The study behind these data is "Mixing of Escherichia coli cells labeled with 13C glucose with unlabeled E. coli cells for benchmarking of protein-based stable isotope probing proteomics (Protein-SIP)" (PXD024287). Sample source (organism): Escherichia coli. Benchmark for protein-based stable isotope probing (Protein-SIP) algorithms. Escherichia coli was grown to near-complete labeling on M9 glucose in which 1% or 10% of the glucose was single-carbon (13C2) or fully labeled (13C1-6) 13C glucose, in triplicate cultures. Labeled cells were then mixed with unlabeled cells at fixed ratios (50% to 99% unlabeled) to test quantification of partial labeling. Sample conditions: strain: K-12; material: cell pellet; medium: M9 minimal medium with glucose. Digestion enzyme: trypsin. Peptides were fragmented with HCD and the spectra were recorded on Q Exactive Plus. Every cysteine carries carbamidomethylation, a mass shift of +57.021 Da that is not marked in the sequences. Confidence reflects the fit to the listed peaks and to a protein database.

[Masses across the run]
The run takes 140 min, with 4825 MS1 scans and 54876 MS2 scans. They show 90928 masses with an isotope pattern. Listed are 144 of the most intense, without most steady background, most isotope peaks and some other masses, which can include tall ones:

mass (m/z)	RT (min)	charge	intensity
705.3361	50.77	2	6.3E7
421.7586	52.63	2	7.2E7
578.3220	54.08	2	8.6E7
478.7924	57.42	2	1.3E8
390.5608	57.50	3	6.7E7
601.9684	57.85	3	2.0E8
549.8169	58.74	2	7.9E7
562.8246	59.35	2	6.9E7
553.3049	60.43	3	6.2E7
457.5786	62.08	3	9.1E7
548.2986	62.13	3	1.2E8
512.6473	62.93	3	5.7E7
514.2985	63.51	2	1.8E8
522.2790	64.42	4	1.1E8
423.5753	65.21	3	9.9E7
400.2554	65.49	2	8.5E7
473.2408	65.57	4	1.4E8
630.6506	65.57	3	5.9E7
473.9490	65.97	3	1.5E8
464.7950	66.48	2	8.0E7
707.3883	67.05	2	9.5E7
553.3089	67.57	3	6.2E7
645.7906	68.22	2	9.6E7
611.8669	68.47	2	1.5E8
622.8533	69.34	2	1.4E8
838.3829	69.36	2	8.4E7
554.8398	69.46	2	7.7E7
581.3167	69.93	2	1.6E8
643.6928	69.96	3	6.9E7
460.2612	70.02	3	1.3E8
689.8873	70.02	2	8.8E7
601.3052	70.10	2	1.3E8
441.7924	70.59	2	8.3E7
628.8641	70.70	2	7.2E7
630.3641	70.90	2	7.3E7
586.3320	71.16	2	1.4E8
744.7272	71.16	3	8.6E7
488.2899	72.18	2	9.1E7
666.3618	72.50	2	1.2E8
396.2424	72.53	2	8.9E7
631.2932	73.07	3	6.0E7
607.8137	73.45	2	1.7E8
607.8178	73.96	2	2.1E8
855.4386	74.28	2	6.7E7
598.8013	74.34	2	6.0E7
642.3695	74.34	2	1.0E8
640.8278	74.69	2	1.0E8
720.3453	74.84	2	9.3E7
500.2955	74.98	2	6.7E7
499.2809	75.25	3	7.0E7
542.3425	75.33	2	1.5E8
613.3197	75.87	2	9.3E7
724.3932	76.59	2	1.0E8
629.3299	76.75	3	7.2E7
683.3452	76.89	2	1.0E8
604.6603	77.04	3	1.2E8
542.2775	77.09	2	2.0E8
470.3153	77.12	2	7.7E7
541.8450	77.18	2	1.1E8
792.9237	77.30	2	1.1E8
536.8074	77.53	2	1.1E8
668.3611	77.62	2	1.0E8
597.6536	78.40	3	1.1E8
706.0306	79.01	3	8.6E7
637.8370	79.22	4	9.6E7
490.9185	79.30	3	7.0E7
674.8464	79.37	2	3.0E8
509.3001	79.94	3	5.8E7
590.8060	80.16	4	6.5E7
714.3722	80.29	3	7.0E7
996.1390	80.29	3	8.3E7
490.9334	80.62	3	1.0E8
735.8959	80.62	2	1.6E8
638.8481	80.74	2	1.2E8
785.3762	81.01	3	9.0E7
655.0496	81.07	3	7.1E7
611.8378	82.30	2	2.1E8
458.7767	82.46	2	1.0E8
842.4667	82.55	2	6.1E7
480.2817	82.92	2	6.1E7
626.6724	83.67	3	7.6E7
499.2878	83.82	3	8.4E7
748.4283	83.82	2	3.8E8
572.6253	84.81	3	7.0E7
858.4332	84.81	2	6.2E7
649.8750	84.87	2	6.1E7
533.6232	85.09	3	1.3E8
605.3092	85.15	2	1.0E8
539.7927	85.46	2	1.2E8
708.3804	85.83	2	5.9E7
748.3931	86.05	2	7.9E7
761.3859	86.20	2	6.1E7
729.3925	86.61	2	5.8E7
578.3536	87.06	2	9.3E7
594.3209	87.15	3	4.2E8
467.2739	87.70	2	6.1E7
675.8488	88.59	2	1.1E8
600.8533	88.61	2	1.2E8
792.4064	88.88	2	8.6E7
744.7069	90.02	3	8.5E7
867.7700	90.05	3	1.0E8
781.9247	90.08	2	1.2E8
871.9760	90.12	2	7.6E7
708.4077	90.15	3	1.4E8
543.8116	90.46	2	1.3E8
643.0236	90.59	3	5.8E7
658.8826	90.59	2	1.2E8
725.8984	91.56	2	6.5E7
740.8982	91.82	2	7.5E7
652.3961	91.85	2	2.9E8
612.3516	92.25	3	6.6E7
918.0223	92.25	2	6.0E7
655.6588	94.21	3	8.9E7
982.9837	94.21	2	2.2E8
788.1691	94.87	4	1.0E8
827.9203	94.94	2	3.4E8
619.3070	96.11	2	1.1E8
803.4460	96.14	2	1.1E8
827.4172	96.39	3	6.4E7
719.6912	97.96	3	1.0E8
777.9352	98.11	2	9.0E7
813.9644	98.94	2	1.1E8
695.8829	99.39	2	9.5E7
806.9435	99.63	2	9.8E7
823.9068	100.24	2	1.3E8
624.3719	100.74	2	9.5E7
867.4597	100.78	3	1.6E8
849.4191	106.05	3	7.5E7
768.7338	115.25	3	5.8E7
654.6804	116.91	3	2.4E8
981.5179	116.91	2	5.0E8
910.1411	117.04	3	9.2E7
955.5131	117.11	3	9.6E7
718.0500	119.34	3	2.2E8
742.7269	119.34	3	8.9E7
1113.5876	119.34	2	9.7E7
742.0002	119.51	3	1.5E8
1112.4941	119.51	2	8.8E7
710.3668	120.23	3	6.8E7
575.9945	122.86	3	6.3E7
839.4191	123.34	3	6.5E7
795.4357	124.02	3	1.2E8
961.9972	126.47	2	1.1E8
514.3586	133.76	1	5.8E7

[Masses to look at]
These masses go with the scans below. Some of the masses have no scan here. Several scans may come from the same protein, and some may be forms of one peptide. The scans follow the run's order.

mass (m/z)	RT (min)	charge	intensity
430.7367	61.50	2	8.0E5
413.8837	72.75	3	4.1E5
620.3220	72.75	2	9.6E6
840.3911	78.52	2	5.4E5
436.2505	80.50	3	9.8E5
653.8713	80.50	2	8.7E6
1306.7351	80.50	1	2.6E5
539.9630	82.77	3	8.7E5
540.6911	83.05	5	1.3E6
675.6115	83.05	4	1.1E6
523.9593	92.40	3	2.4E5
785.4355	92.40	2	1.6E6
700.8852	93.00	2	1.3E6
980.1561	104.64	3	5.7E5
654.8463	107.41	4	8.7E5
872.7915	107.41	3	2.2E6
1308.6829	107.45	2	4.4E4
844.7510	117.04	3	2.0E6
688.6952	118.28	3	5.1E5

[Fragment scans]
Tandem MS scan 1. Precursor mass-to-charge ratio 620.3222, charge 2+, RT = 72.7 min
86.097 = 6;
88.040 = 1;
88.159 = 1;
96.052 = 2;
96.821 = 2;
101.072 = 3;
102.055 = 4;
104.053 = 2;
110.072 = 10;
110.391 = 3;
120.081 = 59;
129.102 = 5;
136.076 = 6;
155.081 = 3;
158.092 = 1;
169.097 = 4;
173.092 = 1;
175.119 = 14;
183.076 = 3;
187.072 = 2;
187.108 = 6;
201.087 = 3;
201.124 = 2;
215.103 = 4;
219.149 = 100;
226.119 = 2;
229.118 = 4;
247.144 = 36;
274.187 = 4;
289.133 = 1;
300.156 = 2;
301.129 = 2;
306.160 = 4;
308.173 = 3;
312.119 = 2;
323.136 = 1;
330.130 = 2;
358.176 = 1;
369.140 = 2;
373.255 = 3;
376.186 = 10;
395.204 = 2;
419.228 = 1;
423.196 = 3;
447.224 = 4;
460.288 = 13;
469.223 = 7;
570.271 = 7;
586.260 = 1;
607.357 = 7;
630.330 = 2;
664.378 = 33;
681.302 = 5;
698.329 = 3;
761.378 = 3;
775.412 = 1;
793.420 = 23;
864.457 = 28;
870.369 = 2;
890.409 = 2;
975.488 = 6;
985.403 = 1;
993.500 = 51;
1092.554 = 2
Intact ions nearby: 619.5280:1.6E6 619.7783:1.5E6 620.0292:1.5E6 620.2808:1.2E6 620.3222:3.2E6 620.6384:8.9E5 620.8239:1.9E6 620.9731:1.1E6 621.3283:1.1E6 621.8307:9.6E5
Candidate sequences:
1) FVEAEGFSVVR, high
From: Methionine aminopeptidase (map, P0AE20)
Annotated peaks:
219.149: a2
120.081: Imm-F
993.500: y9
247.144: b2
664.378: y6
864.457: y8
793.420: y7
175.119: y1
460.288: y4
376.186: b3
607.357: y5
975.488: y9-H2O
187.108: internal SV
229.118: internal VE
274.187: y2
447.224: b4
169.097: internal SV-H2O
102.055: Imm-E
373.255: y3
183.076: internal EA-H2O
201.087: internal EA
330.130: internal EAE
201.124: internal VE-CO
300.156: internal VEA
187.072: internal EG
312.119: internal EAE-H2O
158.092: y1-NH3
173.092: internal EA-CO
358.176: b3-H2O
419.228: a4
775.412: y7-H2O
Likely co-fragmented peptide: VDGLHYFSDNKDVDGDQTYMR, charge 4, m/z 619.53; its peaks: b2 215.103, y2 306.160, y3 469.223, y4 570.271, y5 698.329, y8 985.403

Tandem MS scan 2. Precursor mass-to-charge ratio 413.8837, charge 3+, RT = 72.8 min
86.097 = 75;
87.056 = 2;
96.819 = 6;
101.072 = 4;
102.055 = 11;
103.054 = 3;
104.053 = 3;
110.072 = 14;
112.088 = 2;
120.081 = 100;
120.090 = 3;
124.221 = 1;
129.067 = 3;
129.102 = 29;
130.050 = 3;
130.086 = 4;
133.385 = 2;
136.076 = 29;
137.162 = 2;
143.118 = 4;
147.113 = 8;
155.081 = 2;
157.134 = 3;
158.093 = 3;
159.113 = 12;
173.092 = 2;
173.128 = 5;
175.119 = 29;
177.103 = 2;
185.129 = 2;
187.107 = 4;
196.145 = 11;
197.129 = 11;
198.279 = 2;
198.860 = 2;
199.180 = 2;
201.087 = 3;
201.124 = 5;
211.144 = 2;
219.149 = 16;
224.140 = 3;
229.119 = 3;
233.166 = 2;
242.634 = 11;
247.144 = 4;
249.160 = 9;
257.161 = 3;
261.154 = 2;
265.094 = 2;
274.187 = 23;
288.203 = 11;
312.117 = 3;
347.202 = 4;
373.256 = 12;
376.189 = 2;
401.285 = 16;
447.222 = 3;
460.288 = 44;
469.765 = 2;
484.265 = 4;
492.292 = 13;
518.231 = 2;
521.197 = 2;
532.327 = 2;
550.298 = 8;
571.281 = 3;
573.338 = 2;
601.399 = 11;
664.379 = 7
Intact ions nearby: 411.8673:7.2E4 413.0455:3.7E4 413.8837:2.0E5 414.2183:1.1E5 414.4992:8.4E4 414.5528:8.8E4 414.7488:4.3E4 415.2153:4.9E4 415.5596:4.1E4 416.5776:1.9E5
Same neutral mass as scan 1, in a different charge state and at about the same time. Recurring here: that scan's b2, b3, b4, y1, y2, y3, y4 and y6.
Candidate sequences:
1) FVEAEGFSVVR, high
From: Methionine aminopeptidase (map, P0AE20)
Annotated peaks:
120.081: Imm-F
460.288: y4
175.119: y1
274.187: y2
219.149: a2
373.256: y3
102.055: Imm-E
664.379: y6
247.144: b2
447.222: b4
158.093: y1-NH3
257.161: y2-NH3
112.088: Imm-R-NH3
376.189: b3

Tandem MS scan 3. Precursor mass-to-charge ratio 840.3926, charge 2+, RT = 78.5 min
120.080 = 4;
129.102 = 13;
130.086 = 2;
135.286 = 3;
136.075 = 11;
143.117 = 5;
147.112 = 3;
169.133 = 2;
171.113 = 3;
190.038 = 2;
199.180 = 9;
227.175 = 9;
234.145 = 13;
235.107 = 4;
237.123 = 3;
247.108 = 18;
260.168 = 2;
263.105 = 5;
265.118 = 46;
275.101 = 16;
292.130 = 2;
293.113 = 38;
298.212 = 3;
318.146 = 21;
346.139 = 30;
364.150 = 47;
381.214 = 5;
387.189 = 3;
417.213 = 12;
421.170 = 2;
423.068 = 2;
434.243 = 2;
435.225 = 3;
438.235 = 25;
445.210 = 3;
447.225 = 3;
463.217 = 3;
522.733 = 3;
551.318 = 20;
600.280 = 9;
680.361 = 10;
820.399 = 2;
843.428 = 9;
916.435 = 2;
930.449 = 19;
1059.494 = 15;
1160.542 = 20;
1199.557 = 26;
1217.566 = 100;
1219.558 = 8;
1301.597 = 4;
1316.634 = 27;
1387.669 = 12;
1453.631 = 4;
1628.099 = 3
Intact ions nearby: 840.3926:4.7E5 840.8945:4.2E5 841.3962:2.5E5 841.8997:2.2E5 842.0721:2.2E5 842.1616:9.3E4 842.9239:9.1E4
Candidate sequences:
1) EYAVGTESYELGFSK, high
From: ADP compounds hydrolase NudE (nudE, P45799)
Annotated peaks:
1217.566: y11
364.150: b3
265.118: a2
293.113: b2
346.139: b3-H2O
1316.634: y12
1199.557: y11-H2O
438.235: y4
1160.542: y10
551.318: y5
930.449: y8
275.101: b2-H2O
1059.494: y9
129.102: y1-H2O
234.145: y2
1387.669: y13
136.075: Imm-Y
680.361: y6
843.428: y7
600.280: y11-H2O++
381.214: y3
143.117: internal AV-CO
120.080: Imm-F
235.107: internal YA
147.112: y1
445.210: b4-H2O
435.225: a4
463.217: b4
171.113: internal AV
387.189: internal VGTE
447.225: internal ELGF
292.130: internal GFS
130.086: y1-NH3

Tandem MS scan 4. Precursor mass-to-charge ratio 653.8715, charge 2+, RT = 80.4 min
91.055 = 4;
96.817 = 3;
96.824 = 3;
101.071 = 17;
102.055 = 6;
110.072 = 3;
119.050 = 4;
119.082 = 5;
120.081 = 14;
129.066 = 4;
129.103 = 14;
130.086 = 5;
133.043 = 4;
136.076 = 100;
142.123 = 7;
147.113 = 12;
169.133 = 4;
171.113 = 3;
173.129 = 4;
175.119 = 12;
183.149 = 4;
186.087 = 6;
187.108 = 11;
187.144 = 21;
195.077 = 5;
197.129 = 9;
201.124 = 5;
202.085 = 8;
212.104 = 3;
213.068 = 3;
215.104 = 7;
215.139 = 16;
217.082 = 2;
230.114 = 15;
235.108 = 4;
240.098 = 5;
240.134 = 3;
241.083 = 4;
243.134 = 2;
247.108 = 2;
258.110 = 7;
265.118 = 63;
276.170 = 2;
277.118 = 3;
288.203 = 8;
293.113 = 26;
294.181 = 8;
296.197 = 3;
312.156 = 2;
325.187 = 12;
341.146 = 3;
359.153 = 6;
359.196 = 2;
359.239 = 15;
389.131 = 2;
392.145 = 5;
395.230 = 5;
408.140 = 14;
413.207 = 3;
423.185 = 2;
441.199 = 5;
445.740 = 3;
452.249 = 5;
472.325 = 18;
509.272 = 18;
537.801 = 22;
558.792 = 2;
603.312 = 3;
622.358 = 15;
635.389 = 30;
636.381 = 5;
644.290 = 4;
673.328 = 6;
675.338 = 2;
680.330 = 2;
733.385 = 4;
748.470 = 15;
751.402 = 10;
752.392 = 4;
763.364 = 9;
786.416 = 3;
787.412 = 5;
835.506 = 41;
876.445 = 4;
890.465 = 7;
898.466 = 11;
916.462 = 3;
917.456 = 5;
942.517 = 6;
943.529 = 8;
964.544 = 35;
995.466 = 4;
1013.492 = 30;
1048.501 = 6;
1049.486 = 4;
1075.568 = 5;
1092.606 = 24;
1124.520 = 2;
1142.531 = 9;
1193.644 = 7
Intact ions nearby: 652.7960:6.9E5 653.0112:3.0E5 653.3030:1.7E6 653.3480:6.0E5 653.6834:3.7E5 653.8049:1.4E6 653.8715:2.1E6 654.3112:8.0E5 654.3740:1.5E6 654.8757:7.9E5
Candidate sequences:
1) ITQESLYLALR, high
From: Methionine aminopeptidase (map, P0AE20)
Annotated peaks:
136.076: Imm-Y
835.506: y7
964.544: y8
635.389: y5
1092.606: y9
537.801: y9-H2O++
187.144: a2
472.325: y4
101.071: Imm-Q
215.139: b2
230.114: internal TQ
359.239: y3
748.470: y6
175.119: y1
325.187: b3-H2O
197.129: b2-H2O
288.203: y2
258.110: internal QE
1193.644: y10
359.153: internal TQE
102.055: Imm-E
201.124: internal SL
240.098: internal QE-H2O
1075.568: y9-NH3
173.129: internal SL-CO
212.104: internal TQ-H2O
341.146: internal TQE-H2O
217.082: internal ES
Likely co-fragmented peptide: YEDFELGGTFK, charge 2, m/z 653.30; its peaks: y1 147.113, b2 293.113, y2 294.181, y3 395.230, b3 408.140, y4 452.249, y5 509.272, y6 622.358, y7 751.402, y8 898.466, y9 1013.492, y10 1142.531

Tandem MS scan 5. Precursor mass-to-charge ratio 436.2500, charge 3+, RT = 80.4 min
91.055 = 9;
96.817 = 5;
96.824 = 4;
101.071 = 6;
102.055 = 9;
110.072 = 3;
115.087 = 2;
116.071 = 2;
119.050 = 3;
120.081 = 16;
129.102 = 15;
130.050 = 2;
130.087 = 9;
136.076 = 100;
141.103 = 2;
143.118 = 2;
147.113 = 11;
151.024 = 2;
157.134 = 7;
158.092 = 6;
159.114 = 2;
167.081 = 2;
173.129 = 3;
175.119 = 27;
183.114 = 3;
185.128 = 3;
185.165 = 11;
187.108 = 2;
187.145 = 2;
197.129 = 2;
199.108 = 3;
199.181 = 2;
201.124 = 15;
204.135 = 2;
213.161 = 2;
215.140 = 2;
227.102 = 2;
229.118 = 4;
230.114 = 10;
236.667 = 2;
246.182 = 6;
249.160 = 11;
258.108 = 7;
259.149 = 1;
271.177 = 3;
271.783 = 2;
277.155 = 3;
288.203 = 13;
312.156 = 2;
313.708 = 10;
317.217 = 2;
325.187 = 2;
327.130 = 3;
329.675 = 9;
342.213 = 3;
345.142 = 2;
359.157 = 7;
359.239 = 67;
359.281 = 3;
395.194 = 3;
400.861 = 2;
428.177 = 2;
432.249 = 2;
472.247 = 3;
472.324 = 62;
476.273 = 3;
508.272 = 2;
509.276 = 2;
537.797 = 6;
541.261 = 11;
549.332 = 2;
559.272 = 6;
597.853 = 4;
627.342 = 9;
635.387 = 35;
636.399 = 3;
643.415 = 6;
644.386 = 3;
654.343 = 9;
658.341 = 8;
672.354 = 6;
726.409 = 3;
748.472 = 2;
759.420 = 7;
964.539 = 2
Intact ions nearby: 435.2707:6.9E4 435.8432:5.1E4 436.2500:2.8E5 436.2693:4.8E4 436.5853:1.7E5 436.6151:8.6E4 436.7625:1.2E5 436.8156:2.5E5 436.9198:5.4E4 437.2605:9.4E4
Same neutral mass as scan 4, at another charge and at about the same time. The peaks in common include scan 4's b2, y1, y2, y3, y4, y5, y6 and y8.
Candidate sequences:
1) ITQESLYLALR, high
From: Methionine aminopeptidase (map, P0AE20)
Annotated peaks:
136.076: Imm-Y
359.239: y3
472.324: y4
635.387: y5
175.119: y1
201.124: internal SL
288.203: y2
249.160: internal LY-CO
541.261: b5-H2O
230.114: internal TQ
654.343: b6-H2O
102.055: Imm-E
157.134: internal LA-CO
359.157: internal TQE
258.108: internal QE
158.092: y1-NH3
559.272: b5
672.354: b6
101.071: Imm-Q
537.797: y9-H2O++
271.177: y2-NH3
327.130: internal QES-H2O
185.128: internal LA
183.114: internal SL-H2O
342.213: y3-NH3
173.129: internal SL-CO
277.155: internal LY
187.145: a2
345.142: internal QES
197.129: b2-H2O
236.667: y4++
748.472: y6
964.539: y8
215.140: b2
325.187: b3-H2O

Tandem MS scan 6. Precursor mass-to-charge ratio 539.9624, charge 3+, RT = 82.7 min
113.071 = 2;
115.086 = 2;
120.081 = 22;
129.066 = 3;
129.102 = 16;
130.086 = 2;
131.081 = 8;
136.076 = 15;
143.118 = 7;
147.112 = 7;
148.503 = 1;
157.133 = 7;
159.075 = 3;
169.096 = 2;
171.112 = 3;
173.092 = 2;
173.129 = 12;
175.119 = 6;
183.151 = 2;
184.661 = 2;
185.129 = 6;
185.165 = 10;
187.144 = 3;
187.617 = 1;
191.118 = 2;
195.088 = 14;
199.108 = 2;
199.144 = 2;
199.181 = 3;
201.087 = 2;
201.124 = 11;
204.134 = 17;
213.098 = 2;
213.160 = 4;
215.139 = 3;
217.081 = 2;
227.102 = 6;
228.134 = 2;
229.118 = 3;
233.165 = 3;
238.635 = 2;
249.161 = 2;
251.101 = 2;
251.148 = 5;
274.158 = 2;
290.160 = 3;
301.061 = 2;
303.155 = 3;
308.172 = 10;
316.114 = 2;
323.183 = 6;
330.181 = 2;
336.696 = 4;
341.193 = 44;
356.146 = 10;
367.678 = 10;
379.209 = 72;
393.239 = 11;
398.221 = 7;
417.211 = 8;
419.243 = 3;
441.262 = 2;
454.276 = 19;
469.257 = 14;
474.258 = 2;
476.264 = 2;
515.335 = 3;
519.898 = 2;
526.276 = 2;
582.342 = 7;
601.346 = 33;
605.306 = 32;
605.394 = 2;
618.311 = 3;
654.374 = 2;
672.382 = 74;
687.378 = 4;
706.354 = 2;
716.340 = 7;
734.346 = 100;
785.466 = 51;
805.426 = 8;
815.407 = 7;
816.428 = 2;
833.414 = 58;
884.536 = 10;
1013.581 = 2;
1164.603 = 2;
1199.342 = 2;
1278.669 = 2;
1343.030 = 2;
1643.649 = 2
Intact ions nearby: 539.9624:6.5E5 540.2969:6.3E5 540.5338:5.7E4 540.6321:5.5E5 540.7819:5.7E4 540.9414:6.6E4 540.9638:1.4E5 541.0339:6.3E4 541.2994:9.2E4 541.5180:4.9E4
Candidate sequences:
1) HGLAPEEVLAFIHGK, high
From: Hexitol phosphatase A (hxpA, P77625)
Annotated peaks:
734.346: b7
672.382: y6
379.209: b4
833.414: b8
785.466: y7
341.193: y3
601.346: y5
605.306: b6
120.081: Imm-F
454.276: y4
204.134: y2
129.102: y1-H2O
469.257: internal AFIH
195.088: b2
393.239: y7++
201.124: internal EV-CO
367.678: b7++
356.146: internal PEE
308.172: b3
185.165: internal VL-CO
884.536: y8
805.426: a8
417.211: b8++
143.118: internal GL-CO
398.221: internal FIH
815.407: b8-H2O
716.340: b7-H2O
157.133: internal LA-CO
147.112: y1
227.102: internal PE
185.129: internal LA
323.183: y3-H2O
251.148: internal IH
336.696: y6++
213.160: internal VL
229.118: internal EV
303.155: b6++
171.112: internal GL
290.160: b3-H2O
130.086: y1-NH3
1013.581: y9
199.108: internal PE-CO
238.635: b5++
1164.603: b11
706.354: a7
476.264: b5
169.096: internal AP

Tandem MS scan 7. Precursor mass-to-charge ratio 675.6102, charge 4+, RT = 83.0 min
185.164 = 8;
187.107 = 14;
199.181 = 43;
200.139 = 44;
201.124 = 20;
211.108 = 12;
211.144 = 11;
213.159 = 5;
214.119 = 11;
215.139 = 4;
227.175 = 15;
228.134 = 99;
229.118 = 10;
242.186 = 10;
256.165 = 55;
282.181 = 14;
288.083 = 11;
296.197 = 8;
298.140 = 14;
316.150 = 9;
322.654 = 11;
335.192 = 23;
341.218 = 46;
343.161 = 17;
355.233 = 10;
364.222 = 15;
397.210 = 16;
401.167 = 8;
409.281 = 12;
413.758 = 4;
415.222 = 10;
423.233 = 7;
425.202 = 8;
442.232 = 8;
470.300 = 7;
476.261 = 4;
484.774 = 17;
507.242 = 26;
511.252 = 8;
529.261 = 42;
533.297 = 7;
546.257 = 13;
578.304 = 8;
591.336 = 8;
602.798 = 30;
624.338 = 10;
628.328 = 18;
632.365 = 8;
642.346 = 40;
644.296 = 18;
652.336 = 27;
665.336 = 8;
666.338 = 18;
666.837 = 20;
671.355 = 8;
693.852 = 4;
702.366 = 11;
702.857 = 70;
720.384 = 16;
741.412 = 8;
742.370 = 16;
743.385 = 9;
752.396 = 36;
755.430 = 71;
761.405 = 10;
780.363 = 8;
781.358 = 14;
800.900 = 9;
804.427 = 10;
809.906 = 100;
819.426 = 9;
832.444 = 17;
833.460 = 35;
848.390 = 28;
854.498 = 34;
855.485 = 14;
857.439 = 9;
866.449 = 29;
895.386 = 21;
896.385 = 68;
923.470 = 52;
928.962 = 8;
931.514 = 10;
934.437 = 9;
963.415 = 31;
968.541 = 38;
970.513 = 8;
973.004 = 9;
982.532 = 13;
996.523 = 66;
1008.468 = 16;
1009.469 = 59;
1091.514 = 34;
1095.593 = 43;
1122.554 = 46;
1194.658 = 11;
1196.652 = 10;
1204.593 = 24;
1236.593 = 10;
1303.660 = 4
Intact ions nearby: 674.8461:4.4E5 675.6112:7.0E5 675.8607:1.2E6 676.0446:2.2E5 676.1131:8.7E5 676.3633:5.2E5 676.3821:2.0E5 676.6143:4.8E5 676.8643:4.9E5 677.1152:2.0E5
Candidate sequences:
1) LLKDGDIVNIDVTVIKDGFHGDTSK, high
From: Methionine aminopeptidase (map, P0AE20)
Annotated peaks:
809.906: y15++
755.430: b7
702.857: y13++
923.470: y17++
199.181: a2
642.346: b6
968.541: b9
752.396: y14++
854.498: b8
1091.514: y10
963.415: y9
602.798: y11++
866.449: y16++
848.390: y8
652.336: y12++
507.242: y5
1204.593: y11
335.192: y3
201.124: internal VT
644.296: y6
484.774: b9++
343.161: internal NID
227.175: b2
298.140: internal DVT-H2O
546.257: y10++
214.119: internal VN
288.083: internal DGD
322.654: y6++
242.186: internal LK
624.338: b6-H2O
1196.652: b11
415.222: internal DVTV
229.118: internal DI
800.900: y15-H2O++
743.385: y14-H2O++
316.150: internal DVT
973.004: y18++
857.439: y16-H2O++
185.164: internal IV-CO
442.232: internal DIVN
671.355: precursor-NH3++++
401.167: internal DGDI
470.300: b4
213.159: internal IV
1303.660: y12
693.852: y13-H2O++
476.261: b9-NH3++
Likely co-fragmented peptide: INLLDDNQFTR, charge 2, m/z 674.85; its peaks: b2 228.134, b3 341.218, y3 423.233, y5 665.336, y6 780.363, y7 895.386, y8 1008.468

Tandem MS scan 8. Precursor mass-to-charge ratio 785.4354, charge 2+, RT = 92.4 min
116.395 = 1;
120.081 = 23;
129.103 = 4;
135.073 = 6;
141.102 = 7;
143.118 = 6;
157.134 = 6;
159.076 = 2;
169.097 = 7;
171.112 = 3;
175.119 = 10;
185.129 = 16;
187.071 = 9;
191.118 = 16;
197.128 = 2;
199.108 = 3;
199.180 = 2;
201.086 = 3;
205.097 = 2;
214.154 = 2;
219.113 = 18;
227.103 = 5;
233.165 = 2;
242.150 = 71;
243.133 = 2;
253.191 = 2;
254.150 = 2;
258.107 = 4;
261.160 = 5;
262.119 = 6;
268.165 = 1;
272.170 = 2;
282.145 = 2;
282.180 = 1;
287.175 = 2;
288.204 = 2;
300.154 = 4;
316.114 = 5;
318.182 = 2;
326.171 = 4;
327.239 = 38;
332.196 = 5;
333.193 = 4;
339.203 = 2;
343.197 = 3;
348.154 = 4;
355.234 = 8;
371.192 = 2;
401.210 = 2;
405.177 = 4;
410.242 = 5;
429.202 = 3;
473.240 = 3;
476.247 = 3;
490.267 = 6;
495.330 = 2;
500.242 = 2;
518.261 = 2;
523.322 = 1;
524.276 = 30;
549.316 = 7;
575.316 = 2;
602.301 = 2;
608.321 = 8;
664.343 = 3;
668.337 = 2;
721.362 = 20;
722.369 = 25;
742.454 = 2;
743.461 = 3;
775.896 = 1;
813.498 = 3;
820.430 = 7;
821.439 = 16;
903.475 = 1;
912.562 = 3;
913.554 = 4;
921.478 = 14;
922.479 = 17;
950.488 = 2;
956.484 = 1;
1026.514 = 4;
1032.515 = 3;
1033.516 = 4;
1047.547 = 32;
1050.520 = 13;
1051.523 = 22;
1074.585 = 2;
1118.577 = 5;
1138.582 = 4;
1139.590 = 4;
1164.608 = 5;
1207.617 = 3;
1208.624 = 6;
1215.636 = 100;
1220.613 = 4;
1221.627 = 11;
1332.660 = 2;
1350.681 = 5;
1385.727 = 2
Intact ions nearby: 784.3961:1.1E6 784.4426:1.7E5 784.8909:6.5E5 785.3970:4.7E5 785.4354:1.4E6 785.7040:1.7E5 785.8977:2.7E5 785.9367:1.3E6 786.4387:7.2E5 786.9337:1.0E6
Candidate sequences:
1) IAGLPAPEVFVTAER, high
From: Hexitol phosphatase A (hxpA, P77625)
Annotated peaks:
1215.636: y11
242.150: b3
327.239: a4
1047.547: y9
524.276: y9++
120.081: Imm-F
185.129: b2
175.119: y1
355.234: b4
608.321: y11++
141.102: internal PA-CO
169.097: internal PA
143.118: internal GL-CO
157.134: a2
1118.577: y10
227.103: internal PE
326.171: internal PEV
476.247: y4
171.112: internal GL
201.086: internal AE
199.108: internal PE-CO
473.240: internal PEVF
1385.727: y13
575.316: y5
495.330: a6
339.203: internal AGLP
214.154: a3
950.488: y8
268.165: internal GLP
523.322: b6
282.180: internal LPA

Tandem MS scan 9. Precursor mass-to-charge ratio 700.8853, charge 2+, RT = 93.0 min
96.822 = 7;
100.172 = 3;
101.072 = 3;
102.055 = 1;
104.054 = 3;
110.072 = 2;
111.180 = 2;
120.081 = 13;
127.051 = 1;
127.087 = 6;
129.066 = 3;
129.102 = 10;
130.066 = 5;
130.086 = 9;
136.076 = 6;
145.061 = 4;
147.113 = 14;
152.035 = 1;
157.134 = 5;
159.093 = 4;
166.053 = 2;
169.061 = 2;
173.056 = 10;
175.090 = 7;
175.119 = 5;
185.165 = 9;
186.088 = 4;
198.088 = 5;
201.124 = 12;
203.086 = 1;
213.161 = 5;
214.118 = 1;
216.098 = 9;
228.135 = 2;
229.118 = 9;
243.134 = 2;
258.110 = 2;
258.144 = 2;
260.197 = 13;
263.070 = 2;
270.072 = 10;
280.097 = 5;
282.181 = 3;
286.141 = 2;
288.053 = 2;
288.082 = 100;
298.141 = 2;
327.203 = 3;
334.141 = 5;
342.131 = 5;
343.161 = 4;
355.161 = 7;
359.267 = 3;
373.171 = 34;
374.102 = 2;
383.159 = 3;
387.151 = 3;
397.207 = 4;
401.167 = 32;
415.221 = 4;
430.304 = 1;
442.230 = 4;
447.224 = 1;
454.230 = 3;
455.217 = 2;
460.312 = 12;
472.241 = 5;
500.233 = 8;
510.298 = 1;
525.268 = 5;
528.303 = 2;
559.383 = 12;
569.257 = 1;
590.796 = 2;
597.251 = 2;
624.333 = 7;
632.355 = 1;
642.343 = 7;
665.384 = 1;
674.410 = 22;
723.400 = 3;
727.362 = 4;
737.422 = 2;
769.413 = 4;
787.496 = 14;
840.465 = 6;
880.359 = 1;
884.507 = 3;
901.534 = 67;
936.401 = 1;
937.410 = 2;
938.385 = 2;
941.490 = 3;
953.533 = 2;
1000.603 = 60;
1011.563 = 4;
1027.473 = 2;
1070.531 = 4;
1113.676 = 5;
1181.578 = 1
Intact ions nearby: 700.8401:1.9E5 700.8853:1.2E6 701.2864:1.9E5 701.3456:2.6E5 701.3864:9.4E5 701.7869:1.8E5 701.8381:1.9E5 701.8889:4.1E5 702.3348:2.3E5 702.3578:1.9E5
Candidate sequences:
1) DGDIVNIDVTVIK, high
From: Methionine aminopeptidase (map, P0AE20)
Annotated peaks:
288.082: b3
901.534: y8
1000.603: y9
373.171: a4
401.167: b4
674.410: y6
787.496: y7
147.113: y1
260.197: y2
201.124: internal VT
460.312: y4
559.383: y5
129.102: y1-H2O
173.056: b2
270.072: b3-H2O
130.086: y1-NH3
185.165: internal IV-CO
229.118: internal DI
500.233: b5
472.241: a5
213.161: internal IV
145.061: a2
442.230: internal DIVN
415.221: internal DVTV
727.362: b7
343.161: internal NID
359.267: y3
383.159: b4-H2O
327.203: internal IVN
884.507: y8-NH3
286.141: internal GDI
228.135: internal NI
597.251: b6-NH3
214.118: internal VN

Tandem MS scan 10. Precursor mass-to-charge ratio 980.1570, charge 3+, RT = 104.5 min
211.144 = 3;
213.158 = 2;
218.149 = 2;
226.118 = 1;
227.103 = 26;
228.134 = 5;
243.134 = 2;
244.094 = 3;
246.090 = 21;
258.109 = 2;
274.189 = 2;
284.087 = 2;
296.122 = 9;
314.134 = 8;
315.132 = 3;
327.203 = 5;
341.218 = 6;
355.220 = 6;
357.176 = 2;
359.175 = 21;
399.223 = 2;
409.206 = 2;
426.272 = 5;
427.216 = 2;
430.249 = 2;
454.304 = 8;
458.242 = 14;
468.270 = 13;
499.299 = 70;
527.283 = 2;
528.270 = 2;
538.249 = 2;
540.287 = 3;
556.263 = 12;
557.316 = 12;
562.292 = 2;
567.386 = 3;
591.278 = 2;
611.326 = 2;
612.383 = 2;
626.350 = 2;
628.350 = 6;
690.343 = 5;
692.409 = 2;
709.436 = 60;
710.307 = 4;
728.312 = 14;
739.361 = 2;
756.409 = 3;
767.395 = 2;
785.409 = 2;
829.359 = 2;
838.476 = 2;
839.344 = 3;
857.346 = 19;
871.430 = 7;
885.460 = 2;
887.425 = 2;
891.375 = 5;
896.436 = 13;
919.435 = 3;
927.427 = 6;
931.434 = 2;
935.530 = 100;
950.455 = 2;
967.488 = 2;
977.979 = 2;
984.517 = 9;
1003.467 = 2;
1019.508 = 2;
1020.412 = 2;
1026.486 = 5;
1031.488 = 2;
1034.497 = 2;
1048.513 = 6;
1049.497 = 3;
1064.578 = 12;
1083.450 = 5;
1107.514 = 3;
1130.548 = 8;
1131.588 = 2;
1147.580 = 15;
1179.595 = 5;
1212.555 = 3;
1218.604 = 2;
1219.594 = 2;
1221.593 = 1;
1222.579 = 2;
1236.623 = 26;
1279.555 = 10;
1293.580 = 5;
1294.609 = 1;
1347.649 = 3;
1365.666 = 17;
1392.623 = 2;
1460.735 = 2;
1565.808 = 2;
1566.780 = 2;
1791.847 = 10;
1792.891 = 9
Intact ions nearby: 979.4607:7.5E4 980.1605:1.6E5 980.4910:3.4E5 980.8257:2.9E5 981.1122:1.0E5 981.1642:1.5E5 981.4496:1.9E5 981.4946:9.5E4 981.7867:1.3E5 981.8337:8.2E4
Candidate sequences:
1) MNIVVAQDLYPESLEGDEPEPLPQVR, high
From: ADP compounds hydrolase NudE (nudE, P45799)
Annotated peaks:
935.530: y8
499.299: y4
709.436: y6
1236.623: y11
227.103: internal PE
359.175: b3
246.090: b2
1365.666: y12
1147.580: b10
458.242: b4
896.436: y16++
468.270: y8++
556.263: internal PESLE
557.316: b5
1064.578: y9
1791.847: y16
296.122: internal PES-H2O
984.517: b9
314.134: internal PES
1130.548: b10-NH3
871.430: b8
628.350: b6
355.220: y6++
1179.595: y10
228.134: internal NI
327.203: internal NIV
426.272: internal NIVV
315.132: internal AQD
540.287: b5-NH3
244.094: internal QD
1347.649: y12-H2O
756.409: b7
211.144: internal PL
887.425: y16-H2O++
430.249: a4
838.476: y7
274.189: y2
243.134: internal LE
611.326: b6-NH3
977.979: y17++
357.176: internal QDL
967.488: b9-NH3
427.216: internal PESL
692.409: y6-NH3
1219.594: y11-NH3
213.158: internal IV
612.383: y5
1218.604: y11-H2O
226.118: internal PQ

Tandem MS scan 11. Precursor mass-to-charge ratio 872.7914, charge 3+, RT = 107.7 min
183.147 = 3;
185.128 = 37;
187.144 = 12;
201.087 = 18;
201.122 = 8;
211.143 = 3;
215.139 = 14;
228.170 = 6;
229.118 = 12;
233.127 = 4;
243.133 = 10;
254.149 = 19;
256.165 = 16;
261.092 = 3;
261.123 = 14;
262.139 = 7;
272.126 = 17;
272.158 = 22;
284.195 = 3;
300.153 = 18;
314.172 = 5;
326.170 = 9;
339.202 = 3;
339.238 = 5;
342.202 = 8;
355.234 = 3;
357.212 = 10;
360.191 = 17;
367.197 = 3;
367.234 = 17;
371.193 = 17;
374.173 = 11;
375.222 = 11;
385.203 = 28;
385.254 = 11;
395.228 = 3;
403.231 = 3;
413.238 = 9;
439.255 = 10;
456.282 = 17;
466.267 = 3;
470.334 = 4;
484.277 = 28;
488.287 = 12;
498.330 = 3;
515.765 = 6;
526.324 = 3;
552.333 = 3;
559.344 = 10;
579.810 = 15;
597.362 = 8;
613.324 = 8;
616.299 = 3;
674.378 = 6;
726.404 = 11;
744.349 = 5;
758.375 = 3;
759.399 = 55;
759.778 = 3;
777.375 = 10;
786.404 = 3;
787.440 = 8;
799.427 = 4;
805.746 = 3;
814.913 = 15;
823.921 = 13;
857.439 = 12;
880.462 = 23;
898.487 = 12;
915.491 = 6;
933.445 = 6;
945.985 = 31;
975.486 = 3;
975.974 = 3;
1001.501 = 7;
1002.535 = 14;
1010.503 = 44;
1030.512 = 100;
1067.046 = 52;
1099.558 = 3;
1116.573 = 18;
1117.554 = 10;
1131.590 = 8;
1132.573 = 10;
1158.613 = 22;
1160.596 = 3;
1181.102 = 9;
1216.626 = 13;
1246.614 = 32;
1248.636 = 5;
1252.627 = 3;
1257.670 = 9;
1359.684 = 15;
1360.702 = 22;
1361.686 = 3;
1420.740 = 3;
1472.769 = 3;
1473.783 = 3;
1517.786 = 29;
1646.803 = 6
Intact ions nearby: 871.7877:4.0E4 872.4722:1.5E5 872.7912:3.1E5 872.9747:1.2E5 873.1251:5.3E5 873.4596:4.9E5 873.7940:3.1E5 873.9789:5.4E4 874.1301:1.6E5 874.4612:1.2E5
Candidate sequences:
1) LAAEVLEMIEPYVKPGVSTGELDR, high
From: Methionine aminopeptidase (map, P0AE20)
Annotated peaks:
1030.512: y10
759.399: y14++
1067.046: y19++
1010.503: y18++
185.128: b2
945.985: y17++
1517.786: y14
385.203: b4
484.277: b5
880.462: y16++
1158.613: y11
254.149: internal PGV
300.153: internal AEV
201.087: internal AE
1116.573: y20++
456.282: a5
360.191: internal PYV
272.126: internal AAE
371.193: internal AAEV
256.165: b3
579.810: y11++
1359.684: b12
814.913: y15-H2O++
215.139: internal LE-CO
261.123: internal PY
1216.626: y22++
823.921: y15++
229.118: internal EV
857.439: b8
488.287: internal PYVK
374.173: internal LEM
726.404: b7
243.133: internal LE
357.212: a4
777.375: y7
1181.102: y21++
413.238: internal AEVL
1257.670: y12
597.362: b6
342.202: internal EVL
201.122: internal EV-CO
1001.501: y18-H2O++
515.765: y10++
228.170: a3
933.445: y9
233.127: internal PY-CO
1099.558: b10
261.092: internal EM
367.197: b4-H2O
1420.740: y13
403.231: y3
466.267: b5-H2O

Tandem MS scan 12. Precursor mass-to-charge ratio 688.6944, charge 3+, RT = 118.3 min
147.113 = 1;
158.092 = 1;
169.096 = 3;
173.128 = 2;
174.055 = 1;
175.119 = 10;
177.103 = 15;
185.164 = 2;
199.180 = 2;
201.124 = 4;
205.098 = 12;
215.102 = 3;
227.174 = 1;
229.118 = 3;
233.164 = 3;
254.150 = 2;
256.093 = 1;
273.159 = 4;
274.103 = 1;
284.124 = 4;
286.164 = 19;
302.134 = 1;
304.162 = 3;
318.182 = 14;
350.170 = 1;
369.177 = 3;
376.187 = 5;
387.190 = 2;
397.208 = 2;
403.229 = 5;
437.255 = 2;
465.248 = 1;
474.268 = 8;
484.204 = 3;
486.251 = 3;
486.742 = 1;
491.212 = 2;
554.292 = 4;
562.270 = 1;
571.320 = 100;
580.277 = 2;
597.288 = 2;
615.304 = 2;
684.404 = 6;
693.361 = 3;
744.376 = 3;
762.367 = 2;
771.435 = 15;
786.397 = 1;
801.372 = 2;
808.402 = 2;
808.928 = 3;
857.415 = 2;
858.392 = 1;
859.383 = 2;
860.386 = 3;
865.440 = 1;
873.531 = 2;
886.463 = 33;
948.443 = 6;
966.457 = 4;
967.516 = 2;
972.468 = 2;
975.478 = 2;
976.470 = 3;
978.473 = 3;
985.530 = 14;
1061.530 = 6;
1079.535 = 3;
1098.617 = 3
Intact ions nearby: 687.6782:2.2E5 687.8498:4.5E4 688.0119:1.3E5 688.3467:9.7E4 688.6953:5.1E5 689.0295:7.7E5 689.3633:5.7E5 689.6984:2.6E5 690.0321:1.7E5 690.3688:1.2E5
Candidate sequences:
1) GFLFDLDGTLVDSLPAVER, high
From: Hexitol phosphatase A (hxpA, P77625)
Annotated peaks:
571.320: y5
886.463: y8
286.164: y5++
771.435: y7
177.103: a2
985.530: y9
318.182: b3
205.098: b2
175.119: y1
474.268: y4
684.404: y6
948.443: b9-H2O
1061.530: b10-H2O
376.187: internal LFD
403.229: y3
966.457: b9
554.292: y5-NH3
201.124: internal SL
284.124: internal VDS-H2O
693.361: b6
1079.535: b10
215.102: internal VD
229.118: internal DL
304.162: y2
169.096: internal PA
1098.617: y10
437.255: a4
580.277: b5
387.190: internal LDGT
397.208: internal PAVE
967.516: y9-H2O
173.128: internal SL-CO
491.212: internal FDLD
274.103: internal DGT
302.134: internal VDS
158.092: y1-NH3
865.440: y16-NH3++
256.093: internal DGT-H2O
562.270: b5-H2O
465.248: b4

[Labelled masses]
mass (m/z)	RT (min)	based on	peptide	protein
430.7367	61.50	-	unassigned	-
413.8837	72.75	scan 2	FVEAEGFSVVR	map
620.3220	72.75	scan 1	FVEAEGFSVVR	map
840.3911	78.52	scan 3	EYAVGTESYELGFSK	nudE
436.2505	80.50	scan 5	ITQESLYLALR	map
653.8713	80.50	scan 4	ITQESLYLALR	map
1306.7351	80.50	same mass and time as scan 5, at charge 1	ITQESLYLALR	map
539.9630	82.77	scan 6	HGLAPEEVLAFIHGK	hxpA
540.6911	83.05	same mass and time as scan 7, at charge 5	LLKDGDIVNIDVTVIKDGFHGDTSK	map
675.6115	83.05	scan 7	LLKDGDIVNIDVTVIKDGFHGDTSK	map
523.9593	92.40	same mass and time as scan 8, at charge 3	IAGLPAPEVFVTAER	hxpA
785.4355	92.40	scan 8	IAGLPAPEVFVTAER	hxpA
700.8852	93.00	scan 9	DGDIVNIDVTVIK	map
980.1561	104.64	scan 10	MNIVVAQDLYPESLEGDEPEPLPQVR	nudE
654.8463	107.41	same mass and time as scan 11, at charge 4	LAAEVLEMIEPYVKPGVSTGELDR	map
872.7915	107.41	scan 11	LAAEVLEMIEPYVKPGVSTGELDR	map
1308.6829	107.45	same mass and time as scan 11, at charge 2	LAAEVLEMIEPYVKPGVSTGELDR	map
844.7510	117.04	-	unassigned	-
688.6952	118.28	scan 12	GFLFDLDGTLVDSLPAVER	hxpA

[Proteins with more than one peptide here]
- Scans 1, 2, 4, 5, 7, 9 and 11: 5 peptides of Methionine aminopeptidase (map, P0AE20). These scans cover residues 20-43, 87-111, 128-138 and 156-166 of its 264 residues.
- Scans 3 and 10: 2 peptides of ADP compounds hydrolase NudE (nudE, P45799). These scans cover residues 65-79 and 124-149 of its 186 residues.
- Scans 6, 8 and 12: 3 peptides of Hexitol phosphatase A (hxpA, P77625). These scans cover residues 5-23, 32-46 and 119-133 of its 216 residues.